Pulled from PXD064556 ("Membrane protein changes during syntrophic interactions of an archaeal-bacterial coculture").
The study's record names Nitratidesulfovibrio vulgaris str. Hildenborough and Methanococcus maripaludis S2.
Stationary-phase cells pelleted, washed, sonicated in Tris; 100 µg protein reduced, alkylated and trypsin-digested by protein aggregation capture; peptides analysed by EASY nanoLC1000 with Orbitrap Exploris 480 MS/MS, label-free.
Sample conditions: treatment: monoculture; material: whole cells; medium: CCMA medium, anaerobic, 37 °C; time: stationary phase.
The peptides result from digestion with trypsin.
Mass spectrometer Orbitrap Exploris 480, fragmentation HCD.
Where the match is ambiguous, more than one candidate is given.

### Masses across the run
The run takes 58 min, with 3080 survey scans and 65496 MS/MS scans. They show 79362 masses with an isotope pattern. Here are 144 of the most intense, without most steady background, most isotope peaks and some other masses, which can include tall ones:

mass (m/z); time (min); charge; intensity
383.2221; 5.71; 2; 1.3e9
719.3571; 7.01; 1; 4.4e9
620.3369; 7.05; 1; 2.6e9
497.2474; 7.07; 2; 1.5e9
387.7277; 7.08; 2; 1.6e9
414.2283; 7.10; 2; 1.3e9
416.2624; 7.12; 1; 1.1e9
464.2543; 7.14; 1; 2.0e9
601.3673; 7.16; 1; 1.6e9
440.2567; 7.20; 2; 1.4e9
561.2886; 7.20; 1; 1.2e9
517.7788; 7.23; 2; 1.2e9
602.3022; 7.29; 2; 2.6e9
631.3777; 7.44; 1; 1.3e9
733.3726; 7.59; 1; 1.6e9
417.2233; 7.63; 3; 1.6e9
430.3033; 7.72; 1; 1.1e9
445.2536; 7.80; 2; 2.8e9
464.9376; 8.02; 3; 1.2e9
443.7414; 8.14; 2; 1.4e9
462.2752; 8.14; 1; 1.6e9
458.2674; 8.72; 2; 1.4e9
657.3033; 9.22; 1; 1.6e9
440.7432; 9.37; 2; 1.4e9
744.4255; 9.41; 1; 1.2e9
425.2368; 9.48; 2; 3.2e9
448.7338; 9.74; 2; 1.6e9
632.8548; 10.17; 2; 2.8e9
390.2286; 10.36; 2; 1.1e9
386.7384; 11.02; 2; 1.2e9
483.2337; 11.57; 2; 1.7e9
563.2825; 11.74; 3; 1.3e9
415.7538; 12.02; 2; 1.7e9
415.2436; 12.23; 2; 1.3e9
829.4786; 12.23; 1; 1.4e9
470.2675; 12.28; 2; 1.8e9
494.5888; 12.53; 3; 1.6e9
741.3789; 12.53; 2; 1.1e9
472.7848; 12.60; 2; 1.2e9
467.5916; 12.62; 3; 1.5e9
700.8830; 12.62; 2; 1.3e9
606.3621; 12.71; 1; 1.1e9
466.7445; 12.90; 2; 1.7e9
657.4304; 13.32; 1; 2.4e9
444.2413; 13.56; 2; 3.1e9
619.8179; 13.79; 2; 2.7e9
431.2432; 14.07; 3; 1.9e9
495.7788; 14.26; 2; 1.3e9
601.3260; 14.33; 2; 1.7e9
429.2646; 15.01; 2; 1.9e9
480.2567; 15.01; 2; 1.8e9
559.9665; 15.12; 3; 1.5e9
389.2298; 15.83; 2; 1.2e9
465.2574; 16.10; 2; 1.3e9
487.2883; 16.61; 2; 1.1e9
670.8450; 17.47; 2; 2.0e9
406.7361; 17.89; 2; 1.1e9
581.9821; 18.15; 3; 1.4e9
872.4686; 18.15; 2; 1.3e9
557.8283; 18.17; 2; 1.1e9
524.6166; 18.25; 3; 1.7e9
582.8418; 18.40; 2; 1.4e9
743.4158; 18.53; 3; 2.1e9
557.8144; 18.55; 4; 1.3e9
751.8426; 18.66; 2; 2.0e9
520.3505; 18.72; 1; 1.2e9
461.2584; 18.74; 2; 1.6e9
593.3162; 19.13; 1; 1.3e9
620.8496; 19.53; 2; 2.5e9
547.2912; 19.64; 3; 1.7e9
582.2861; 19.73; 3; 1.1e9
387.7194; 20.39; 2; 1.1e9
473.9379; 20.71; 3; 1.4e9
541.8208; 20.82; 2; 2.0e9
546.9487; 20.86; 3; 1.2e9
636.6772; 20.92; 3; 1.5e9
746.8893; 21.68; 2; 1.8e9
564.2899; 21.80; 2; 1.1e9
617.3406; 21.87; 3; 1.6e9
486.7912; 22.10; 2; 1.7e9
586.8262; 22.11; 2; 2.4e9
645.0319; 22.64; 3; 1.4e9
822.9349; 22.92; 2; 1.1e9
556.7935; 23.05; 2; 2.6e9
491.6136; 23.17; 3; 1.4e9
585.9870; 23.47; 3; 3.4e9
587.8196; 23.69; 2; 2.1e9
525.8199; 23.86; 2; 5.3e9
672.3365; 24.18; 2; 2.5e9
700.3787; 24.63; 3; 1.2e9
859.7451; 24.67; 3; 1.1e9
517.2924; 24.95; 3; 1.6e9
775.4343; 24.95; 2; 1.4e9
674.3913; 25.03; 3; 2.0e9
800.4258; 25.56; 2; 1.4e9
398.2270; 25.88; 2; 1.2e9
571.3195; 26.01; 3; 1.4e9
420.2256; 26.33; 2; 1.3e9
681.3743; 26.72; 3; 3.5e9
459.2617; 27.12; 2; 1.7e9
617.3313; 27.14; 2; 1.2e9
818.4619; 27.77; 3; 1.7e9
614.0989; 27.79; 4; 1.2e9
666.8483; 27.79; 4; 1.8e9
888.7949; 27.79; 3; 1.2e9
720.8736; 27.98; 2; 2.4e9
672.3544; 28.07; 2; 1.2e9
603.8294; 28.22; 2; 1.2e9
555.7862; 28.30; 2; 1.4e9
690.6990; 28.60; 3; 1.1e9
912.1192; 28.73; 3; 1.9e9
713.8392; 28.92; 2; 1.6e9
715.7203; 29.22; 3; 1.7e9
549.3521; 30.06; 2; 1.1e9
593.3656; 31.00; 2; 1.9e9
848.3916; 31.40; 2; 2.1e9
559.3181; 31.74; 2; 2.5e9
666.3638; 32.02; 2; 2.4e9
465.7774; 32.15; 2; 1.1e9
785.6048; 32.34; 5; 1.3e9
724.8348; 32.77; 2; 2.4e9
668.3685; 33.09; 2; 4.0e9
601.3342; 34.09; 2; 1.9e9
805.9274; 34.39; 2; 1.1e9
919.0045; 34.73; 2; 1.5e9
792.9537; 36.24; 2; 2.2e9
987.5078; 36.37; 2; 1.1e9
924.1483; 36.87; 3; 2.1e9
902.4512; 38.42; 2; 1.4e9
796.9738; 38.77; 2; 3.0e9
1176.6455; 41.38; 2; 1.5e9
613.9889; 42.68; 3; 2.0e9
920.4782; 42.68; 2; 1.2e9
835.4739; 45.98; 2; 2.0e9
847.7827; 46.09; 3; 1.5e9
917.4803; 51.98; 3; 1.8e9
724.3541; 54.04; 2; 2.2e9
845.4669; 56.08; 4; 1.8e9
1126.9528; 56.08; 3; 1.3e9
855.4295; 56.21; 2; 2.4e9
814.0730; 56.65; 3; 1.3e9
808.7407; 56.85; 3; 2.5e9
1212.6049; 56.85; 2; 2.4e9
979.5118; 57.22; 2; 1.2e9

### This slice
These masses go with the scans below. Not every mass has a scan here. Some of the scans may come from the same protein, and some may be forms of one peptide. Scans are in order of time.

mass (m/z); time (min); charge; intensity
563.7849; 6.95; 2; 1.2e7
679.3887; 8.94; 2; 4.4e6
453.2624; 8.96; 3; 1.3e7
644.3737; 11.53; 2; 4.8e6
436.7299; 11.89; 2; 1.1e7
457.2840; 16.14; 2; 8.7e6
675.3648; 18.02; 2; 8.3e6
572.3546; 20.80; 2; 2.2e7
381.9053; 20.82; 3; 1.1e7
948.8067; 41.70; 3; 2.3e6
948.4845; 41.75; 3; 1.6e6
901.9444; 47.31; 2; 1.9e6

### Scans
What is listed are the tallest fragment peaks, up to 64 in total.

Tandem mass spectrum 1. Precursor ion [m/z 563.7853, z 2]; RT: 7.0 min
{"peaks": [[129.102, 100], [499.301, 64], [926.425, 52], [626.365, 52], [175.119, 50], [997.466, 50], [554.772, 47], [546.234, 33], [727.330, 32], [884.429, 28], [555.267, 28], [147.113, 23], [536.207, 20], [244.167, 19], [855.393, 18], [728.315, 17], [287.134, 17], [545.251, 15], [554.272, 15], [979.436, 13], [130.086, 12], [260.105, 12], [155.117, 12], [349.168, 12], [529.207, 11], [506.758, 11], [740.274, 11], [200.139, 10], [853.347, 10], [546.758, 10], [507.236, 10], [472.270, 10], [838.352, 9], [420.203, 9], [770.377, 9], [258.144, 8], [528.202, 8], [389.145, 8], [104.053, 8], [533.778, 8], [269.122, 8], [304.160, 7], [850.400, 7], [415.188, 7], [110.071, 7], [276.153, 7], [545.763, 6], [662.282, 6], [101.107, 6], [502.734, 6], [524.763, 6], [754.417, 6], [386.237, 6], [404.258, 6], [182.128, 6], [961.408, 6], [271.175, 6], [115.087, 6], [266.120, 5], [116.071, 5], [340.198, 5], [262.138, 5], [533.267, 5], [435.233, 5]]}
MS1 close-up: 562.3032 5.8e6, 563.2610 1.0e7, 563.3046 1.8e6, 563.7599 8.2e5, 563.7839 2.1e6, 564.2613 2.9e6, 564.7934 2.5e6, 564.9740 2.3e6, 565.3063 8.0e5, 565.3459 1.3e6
ID: KAAQYGSGSEK with an M+1 precursor, probability 0.99
From: Putative asparagine synthetase [glutamine-hydrolyzing] (asnB, Q6LYS0)
Matched peaks: 101.107: a1, 129.102: y1-H2O, 130.086: y1-NH3, 147.113: y1, 182.128: b2-H2O, 200.139: b2, 258.144: y2-H2O, 271.175: b3, 276.153: y2, 420.203: y4, 507.236: y5, 554.272: precursor-H2O++, 554.772: precursor-NH3++, 727.330: y7, 838.352: y8-NH3, 850.400: b9, 855.393: y8, 926.425: y9, 979.436: b10, 997.466: y10

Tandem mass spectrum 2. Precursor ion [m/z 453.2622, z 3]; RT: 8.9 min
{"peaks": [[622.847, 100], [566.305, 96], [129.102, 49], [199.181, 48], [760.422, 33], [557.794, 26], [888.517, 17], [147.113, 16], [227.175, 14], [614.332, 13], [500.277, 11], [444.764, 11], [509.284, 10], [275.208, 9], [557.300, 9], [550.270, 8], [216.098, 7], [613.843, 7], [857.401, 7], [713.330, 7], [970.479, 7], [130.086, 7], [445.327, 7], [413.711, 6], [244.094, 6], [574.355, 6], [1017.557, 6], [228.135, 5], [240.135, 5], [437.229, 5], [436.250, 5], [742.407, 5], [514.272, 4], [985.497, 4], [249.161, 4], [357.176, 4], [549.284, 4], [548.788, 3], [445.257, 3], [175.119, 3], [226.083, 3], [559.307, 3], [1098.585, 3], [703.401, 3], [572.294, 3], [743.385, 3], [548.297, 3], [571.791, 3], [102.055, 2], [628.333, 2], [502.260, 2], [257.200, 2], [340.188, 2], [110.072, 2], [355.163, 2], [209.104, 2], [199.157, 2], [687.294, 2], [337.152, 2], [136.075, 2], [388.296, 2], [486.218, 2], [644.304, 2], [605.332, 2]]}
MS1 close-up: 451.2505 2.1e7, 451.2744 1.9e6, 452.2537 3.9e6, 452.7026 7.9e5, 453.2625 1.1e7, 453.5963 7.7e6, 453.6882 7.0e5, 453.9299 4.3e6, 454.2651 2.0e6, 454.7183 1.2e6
ID: ILNEKGEEGLKK, probability 0.99
From: Putative asparagine synthetase [glutamine-hydrolyzing] (asnB, Q6LYS0)
Matched peaks: 102.055: immonium E, 129.102: y1-H2O, 130.086: y1-NH3, 147.113: y1, 199.181: a2, 216.098: internal NE-CO, 226.083: internal NE-H2O, 227.175: b2, 228.135: internal LN, 244.094: internal NE, 257.200: y2-H2O, 275.208: y2, 357.176: internal LNE, 388.296: y3, 436.250: y8-NH3++, 444.764: y8++, 500.277: y9-H2O++, 509.284: y9++, 557.300: y10-H2O++, 557.794: y10-NH3++, 566.305: y10++, 574.355: y5, 613.843: y11-H2O++, 614.332: y11-NH3++, 622.847: y11++, 703.401: y6, 742.407: y7-H2O, 760.422: y7, 888.517: y8, 970.479: b9, 1017.557: y9

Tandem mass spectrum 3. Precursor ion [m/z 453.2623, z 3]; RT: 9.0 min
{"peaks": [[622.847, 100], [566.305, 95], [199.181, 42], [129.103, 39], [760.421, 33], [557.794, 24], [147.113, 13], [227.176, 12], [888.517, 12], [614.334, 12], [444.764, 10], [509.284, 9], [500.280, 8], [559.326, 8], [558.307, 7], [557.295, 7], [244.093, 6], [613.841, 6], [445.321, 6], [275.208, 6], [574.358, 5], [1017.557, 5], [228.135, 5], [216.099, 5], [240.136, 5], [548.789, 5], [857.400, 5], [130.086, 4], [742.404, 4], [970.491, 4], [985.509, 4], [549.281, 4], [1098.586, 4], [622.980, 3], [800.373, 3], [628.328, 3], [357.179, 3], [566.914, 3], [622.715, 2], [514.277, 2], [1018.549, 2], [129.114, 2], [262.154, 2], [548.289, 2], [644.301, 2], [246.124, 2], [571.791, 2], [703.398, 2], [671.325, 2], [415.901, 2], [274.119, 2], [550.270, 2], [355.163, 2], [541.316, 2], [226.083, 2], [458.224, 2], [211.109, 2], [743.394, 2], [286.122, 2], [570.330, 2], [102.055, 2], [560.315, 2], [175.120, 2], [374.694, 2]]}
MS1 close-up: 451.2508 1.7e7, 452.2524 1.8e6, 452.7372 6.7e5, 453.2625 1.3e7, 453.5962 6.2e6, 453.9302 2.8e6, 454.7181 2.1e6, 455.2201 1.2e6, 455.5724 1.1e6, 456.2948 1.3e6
Same precursor as scan 2 and at about the same time. The peaks in common include scan 2's y6, y7, y8, y8++, y9, y9++, y10++ and y11++.
ID: ILNEKGEEGLKK, probability 0.99
From: Putative asparagine synthetase [glutamine-hydrolyzing] (asnB, Q6LYS0)
Matched peaks: 102.055: immonium E, 129.103: y1-H2O, 130.086: y1-NH3, 147.113: y1, 199.181: a2, 216.099: internal NE-CO, 226.083: internal NE-H2O, 227.176: b2, 228.135: internal LN, 244.093: internal NE, 275.208: y2, 357.179: internal LNE, 444.764: y8++, 500.280: y9-H2O++, 509.284: y9++, 557.295: y10-H2O++, 557.794: y10-NH3++, 566.305: y10++, 574.358: y5, 613.841: y11-H2O++, 614.334: y11-NH3++, 622.847: y11++, 703.398: y6, 743.394: y7-NH3, 760.421: y7, 888.517: y8, 970.491: b9, 1017.557: y9

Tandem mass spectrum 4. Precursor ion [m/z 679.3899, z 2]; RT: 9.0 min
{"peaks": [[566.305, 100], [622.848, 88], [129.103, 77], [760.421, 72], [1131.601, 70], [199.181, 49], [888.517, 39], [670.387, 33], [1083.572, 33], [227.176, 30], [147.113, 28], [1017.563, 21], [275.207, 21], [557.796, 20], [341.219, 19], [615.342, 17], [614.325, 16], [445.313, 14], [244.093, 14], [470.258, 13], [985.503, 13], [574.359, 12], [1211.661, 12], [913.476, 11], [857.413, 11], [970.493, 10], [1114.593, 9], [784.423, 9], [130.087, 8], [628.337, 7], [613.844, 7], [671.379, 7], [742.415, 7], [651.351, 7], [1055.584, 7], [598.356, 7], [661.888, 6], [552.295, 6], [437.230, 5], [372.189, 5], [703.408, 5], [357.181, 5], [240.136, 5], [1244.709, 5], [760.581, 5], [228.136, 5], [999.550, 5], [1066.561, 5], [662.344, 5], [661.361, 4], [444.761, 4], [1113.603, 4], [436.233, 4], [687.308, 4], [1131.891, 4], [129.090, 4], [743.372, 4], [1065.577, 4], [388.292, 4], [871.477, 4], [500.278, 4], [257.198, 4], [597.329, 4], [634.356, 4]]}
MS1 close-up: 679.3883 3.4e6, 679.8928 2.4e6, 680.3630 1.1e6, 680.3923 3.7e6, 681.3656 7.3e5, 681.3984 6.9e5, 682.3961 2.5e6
The same neutral mass as scan 3, at another charge and at about the same time. Recurring here: that scan's y5, y6, y7, y8, y8++, y9, y10++ and y11++.
ID: ILNEKGEEGLKK, probability 0.99
From: Putative asparagine synthetase [glutamine-hydrolyzing] (asnB, Q6LYS0)
Matched peaks: 129.103: y1-H2O, 130.087: y1-NH3, 147.113: y1, 199.181: a2, 227.176: b2, 228.136: internal LN, 244.093: internal NE, 257.198: y2-H2O, 275.207: y2, 341.219: b3, 372.189: internal NEK, 388.292: y3, 444.761: y8++, 445.313: y4, 470.258: b4, 500.278: y9-H2O++, 557.796: y10-NH3++, 566.305: y10++, 574.359: y5, 597.329: b11-H2O++, 598.356: b5, 613.844: y11-H2O++, 622.848: y11++, 670.387: precursor-H2O++, 703.408: y6, 742.415: y7-H2O, 760.421: y7, 784.423: b7, 888.517: y8, 970.493: b9, 999.550: y9-H2O, 1017.563: y9, 1083.572: b10, 1113.603: y10-H2O, 1131.601: y10, 1211.661: b11

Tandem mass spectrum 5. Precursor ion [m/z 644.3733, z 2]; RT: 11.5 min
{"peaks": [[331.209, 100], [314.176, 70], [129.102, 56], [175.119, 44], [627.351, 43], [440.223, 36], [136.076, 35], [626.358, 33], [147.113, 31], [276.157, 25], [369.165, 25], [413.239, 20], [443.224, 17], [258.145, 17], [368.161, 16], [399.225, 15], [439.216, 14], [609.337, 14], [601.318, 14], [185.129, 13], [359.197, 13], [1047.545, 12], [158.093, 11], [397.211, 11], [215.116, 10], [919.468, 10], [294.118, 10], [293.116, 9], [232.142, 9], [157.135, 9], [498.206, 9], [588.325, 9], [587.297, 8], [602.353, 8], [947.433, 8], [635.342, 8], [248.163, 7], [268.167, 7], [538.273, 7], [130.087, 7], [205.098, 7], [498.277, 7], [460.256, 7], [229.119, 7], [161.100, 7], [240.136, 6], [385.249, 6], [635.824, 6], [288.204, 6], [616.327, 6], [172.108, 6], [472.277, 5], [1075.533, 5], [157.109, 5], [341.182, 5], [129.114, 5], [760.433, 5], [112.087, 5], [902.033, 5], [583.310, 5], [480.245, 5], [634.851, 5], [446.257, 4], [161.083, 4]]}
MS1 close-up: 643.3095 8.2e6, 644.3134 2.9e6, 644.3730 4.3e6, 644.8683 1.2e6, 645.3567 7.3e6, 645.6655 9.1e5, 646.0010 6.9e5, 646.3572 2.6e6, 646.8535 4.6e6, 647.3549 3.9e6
ID: not identified

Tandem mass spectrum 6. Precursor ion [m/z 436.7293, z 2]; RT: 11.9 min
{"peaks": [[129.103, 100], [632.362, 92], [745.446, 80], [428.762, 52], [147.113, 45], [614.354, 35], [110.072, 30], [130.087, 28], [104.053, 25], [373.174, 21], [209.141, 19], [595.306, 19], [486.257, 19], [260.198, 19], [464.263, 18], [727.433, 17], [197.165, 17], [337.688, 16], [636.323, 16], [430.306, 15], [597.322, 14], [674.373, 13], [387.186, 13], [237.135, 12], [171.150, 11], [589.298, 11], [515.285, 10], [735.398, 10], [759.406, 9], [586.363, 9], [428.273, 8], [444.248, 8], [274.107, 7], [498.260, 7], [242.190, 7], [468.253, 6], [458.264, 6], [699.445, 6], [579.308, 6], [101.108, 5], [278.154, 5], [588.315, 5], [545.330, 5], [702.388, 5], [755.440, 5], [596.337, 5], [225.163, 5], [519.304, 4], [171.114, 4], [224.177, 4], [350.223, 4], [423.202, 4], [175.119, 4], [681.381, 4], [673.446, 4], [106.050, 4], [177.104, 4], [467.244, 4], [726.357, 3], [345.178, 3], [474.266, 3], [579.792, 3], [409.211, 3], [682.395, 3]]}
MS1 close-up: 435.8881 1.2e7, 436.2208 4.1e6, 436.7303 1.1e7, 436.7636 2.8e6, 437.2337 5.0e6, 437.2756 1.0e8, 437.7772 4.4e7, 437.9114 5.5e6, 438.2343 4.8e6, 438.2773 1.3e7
ID: HVINMMK, probability 0.99
From: Putative asparagine synthetase [glutamine-hydrolyzing] (asnB, Q6LYS0)
Matched peaks: 101.108: immonium K, 104.053: immonium M, 110.072: immonium H, 129.103: y1-H2O, 130.087: y1-NH3, 147.113: y1, 209.141: a2, 237.135: b2, 278.154: y2, 350.223: b3, 464.263: b4, 595.306: b5, 636.323: y5, 735.398: y6
Another precursor seems to contribute: KLSDAVIK/2 at m/z 437.28, with 260.198: y2, 430.306: y4, 444.248: b4, 515.285: b5, 545.330: y5, 614.354: b6, 632.362: y6, 727.433: b7, 745.446: y7

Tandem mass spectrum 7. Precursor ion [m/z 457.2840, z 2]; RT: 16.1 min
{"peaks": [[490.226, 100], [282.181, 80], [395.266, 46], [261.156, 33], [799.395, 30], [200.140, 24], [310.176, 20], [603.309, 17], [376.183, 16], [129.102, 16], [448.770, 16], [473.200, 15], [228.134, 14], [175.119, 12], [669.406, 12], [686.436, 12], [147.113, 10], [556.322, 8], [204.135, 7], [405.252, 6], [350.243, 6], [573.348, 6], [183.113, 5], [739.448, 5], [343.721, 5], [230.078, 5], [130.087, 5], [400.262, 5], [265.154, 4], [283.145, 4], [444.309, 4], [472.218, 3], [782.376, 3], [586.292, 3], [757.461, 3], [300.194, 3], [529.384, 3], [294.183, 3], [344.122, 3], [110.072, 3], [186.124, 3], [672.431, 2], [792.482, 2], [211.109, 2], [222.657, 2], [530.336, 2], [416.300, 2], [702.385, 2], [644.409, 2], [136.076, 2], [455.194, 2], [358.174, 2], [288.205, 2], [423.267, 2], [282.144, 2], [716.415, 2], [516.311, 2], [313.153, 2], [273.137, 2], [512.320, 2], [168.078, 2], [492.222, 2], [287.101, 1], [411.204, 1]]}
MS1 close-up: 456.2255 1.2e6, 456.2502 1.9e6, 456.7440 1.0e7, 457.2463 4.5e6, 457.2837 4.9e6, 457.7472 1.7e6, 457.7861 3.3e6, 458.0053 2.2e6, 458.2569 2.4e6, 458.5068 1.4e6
ID: NIIELRR, probability 0.85
From: Putative asparagine synthetase [glutamine-hydrolyzing] (asnB, Q6LYS0)
Matched peaks: 175.119: y1, 200.140: a2, 211.109: b2-NH3, 228.134: b2, 343.721: y5++, 400.262: y6++, 444.309: y3, 448.770: precursor-NH3++, 512.320: internal IELR, 556.322: y4-NH3, 573.348: y4, 669.406: y5-NH3, 686.436: y5, 739.448: b6

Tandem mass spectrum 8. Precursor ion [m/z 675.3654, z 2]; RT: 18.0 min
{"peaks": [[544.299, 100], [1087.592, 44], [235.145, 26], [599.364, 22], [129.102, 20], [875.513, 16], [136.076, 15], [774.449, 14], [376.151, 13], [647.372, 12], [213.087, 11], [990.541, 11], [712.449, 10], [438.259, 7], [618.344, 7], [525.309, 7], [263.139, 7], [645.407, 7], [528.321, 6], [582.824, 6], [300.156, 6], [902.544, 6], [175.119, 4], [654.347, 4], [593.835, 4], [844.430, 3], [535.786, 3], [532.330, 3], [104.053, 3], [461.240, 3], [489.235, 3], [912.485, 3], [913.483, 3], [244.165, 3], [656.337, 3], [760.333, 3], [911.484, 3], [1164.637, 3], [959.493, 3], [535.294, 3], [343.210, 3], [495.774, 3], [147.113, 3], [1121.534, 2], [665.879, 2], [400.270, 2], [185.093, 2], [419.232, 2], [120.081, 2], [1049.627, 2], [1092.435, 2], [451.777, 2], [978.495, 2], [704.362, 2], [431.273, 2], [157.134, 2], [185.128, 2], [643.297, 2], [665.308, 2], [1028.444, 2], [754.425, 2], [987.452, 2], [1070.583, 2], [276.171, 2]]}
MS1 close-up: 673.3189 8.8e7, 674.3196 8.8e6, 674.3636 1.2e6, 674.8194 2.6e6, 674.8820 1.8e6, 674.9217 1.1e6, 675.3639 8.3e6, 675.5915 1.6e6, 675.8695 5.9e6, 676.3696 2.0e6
ID: YVPDYIAQRPK, probability 0.99
From: Putative asparagine synthetase [glutamine-hydrolyzing] (asnB, Q6LYS0)
Matched peaks: 129.102: y1-H2O, 136.076: immonium Y, 147.113: y1, 157.134: internal IA-CO, 185.093: internal PD-CO, 185.128: internal IA, 213.087: internal PD, 235.145: a2, 244.165: y2, 263.139: b2, 376.151: internal PDY, 400.270: y3, 438.259: y7++, 489.235: internal PDYI, 495.774: y8++, 528.321: y4, 535.294: y9-H2O++, 535.786: y9-NH3++, 544.299: y9++, 593.835: y10++, 599.364: y5, 712.449: y6, 875.513: y7, 990.541: y8, 1087.592: y9

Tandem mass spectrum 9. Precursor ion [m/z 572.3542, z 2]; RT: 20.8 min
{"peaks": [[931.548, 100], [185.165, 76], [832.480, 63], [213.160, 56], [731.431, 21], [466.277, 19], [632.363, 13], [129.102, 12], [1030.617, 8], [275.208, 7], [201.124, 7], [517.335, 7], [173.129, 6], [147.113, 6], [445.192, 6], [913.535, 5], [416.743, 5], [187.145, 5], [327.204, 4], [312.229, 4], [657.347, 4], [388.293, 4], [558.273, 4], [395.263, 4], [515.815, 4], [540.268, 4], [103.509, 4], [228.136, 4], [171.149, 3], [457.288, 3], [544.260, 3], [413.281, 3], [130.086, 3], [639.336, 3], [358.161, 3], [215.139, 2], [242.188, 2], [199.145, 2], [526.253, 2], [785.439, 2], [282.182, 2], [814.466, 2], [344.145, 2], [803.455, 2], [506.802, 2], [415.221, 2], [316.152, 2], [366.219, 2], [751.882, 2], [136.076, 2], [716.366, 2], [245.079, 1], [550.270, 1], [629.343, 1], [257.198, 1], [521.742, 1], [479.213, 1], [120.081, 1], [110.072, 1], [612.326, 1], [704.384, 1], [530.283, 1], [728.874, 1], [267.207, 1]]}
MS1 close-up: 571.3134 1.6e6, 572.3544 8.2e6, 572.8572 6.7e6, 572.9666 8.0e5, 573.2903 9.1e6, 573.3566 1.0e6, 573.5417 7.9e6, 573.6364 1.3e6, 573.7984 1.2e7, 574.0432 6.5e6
ID: LVVTVDELKK, probability 0.99
From: Ferredoxin (MMP1603, Q6LWV1)
Matched peaks: 129.102: y1-H2O, 130.086: y1-NH3, 147.113: y1, 171.149: internal VV-CO, 173.129: internal VT-CO, 185.165: a2, 199.145: internal VV, 201.124: internal VT, 213.160: b2, 242.188: internal LK, 245.079: internal DE, 257.198: y2-H2O, 275.208: y2, 312.229: b3, 316.152: internal TVD, 344.145: internal VDE, 358.161: internal DEL, 366.219: y6++, 388.293: y3, 395.263: b4-H2O, 413.281: b4, 415.221: internal VTVD, 416.743: y7++, 445.192: internal TVDE, 466.277: y8++, 506.802: y9-H2O++, 515.815: y9++, 517.335: y4, 632.363: y5, 731.431: y6, 814.466: y7-H2O, 832.480: y7, 913.535: y8-H2O, 931.548: y8, 1030.617: y9

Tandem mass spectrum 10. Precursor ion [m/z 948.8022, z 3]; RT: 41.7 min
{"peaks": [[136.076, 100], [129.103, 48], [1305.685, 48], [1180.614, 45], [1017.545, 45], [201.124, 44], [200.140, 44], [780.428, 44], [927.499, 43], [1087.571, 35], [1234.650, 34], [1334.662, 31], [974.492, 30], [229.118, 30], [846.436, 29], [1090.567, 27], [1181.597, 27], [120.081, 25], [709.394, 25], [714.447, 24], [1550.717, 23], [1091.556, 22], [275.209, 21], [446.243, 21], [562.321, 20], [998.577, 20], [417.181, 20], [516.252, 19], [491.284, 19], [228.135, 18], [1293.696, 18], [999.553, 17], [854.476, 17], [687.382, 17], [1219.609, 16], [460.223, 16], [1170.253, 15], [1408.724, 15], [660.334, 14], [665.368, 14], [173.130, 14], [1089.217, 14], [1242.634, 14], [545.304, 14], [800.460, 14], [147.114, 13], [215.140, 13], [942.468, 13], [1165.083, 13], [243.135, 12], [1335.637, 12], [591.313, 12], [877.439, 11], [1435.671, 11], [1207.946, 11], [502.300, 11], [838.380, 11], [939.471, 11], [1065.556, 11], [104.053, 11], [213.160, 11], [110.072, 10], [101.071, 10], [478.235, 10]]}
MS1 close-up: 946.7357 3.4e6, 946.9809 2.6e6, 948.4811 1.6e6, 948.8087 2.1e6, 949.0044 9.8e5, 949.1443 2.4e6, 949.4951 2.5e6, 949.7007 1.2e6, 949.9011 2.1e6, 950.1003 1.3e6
ID: DLMGVKPLYYIDTDEYFAFASEKK with an M+1 precursor, probability 0.99
From: Putative asparagine synthetase [glutamine-hydrolyzing] (asnB, Q6LYS0)
Matched peaks: 104.053: immonium M, 120.081: immonium F, 129.103: y1-H2O, 136.076: immonium Y, 147.114: y1, 201.124: a2, 229.118: b2, 275.209: y2, 417.181: b4, 491.284: y4, 516.252: b5, 545.304: y5-NH3, 562.321: y5, 709.394: y6, 780.428: y7, 854.476: b8, 877.439: b15++, 927.499: y8, 942.468: precursor-H2O+++, 999.553: b9-H2O, 1017.545: b9, 1090.567: y9, 1180.614: b10, 1219.609: y10, 1242.634: y21++, 1293.696: b11, 1408.724: b12, 1435.671: y12, 1550.717: y13

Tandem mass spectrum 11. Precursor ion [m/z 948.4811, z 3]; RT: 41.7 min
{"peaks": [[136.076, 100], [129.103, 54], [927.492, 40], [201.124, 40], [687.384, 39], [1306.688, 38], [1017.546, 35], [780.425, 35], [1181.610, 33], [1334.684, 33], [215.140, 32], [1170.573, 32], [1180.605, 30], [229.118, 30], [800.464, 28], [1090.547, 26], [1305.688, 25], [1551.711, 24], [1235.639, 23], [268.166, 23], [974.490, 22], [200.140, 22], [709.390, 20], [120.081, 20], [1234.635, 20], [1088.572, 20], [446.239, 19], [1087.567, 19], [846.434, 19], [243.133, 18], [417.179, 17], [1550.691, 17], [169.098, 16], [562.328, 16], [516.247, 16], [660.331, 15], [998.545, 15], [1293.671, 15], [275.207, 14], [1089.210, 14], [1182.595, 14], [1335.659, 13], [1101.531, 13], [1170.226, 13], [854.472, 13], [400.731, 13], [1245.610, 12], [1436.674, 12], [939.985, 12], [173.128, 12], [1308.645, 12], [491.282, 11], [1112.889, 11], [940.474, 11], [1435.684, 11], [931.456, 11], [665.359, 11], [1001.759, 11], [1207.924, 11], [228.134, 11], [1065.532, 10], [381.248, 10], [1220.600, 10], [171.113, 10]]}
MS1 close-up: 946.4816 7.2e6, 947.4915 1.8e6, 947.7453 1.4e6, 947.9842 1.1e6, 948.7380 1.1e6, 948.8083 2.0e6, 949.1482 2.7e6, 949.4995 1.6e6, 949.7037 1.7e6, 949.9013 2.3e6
ID: DLMGVKPLYYIDTDEYFAFASEKK, probability 0.90
From: Putative asparagine synthetase [glutamine-hydrolyzing] (asnB, Q6LYS0)
Matched peaks: 120.081: immonium F, 129.103: y1-H2O, 136.076: immonium Y, 201.124: a2, 229.118: b2, 275.207: y2, 417.179: b4, 491.282: y4, 516.247: b5, 562.328: y5, 709.390: y6, 780.425: y7, 854.472: b8, 927.492: y8, 1017.546: b9, 1090.547: y9, 1180.605: b10, 1181.610: b10 isotope, 1293.671: b11, 1435.684: y12, 1550.691: y13
Another precursor seems to contribute: ISYGGIAFLQSVDVSPSR/2 at m/z 948.50, with 660.331: y6, 846.434: y8, 974.490: y9, 1087.567: y10, 1234.635: y11

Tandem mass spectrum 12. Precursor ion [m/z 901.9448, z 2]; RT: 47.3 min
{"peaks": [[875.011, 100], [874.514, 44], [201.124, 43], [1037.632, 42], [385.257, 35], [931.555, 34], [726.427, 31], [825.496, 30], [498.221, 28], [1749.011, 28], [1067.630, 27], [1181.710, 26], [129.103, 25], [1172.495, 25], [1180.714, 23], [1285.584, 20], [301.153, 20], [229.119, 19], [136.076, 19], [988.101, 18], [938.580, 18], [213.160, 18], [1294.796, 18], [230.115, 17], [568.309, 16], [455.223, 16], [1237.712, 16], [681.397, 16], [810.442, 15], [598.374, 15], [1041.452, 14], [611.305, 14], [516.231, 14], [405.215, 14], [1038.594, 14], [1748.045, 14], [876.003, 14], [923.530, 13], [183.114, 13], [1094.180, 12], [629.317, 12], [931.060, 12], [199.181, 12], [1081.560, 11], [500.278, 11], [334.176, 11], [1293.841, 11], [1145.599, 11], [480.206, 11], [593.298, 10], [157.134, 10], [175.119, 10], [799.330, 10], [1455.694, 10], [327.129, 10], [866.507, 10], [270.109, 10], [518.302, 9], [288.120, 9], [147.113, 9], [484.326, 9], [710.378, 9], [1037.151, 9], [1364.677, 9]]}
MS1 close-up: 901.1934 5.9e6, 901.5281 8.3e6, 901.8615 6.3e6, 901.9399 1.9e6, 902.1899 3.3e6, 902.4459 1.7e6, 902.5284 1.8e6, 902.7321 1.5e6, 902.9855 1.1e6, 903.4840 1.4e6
ID: ALYGLLMEINEMDYK, probability 0.90
From: Putative asparagine synthetase [glutamine-hydrolyzing] (asnB, Q6LYS0)
Matched peaks: 129.103: y1-H2O, 136.076: immonium Y, 147.113: y1, 157.134: a2, 405.215: b4, 518.302: b5, 799.330: y6, 1041.452: y8, 1172.495: y9, 1285.584: y10, 1455.694: y12
Another precursor seems to contribute: EVADTIVIIPNDKLLEIVQNVPLR/3 at m/z 901.19, with 175.119: y1, 229.119: b2, 385.257: y3, 484.326: y4, 516.231: b5, 629.317: b6, 726.427: y6, 825.496: y7, 938.580: y8, 1067.630: y9, 1180.714: y10

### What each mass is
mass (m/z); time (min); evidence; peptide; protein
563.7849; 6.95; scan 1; KAAQYGSGSEK with an M+1 precursor; asnB
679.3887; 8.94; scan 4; ILNEKGEEGLKK; asnB
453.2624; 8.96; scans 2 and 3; ILNEKGEEGLKK; asnB
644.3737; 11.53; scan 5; unknown; -
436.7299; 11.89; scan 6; HVINMMK; asnB
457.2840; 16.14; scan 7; NIIELRR; asnB
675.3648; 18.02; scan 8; YVPDYIAQRPK; asnB
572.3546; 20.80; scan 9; LVVTVDELKK; Ferredoxin (Q6LWV1)
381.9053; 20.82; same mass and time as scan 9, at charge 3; LVVTVDELKK; Ferredoxin (Q6LWV1)
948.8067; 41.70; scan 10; DLMGVKPLYYIDTDEYFAFASEKK with an M+1 precursor; asnB
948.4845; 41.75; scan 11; DLMGVKPLYYIDTDEYFAFASEKK; asnB
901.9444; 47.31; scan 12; ALYGLLMEINEMDYK; asnB

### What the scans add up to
- Scans 1, 2, 3, 4, 6, 7, 8, 10, 11 and 12: 7 peptides of Putative asparagine synthetase [glutamine-hydrolyzing] (asnB, Q6LYS0). These scans cover residues 27-33, 153-198, 386-397 and 462-483 of its 513 residues.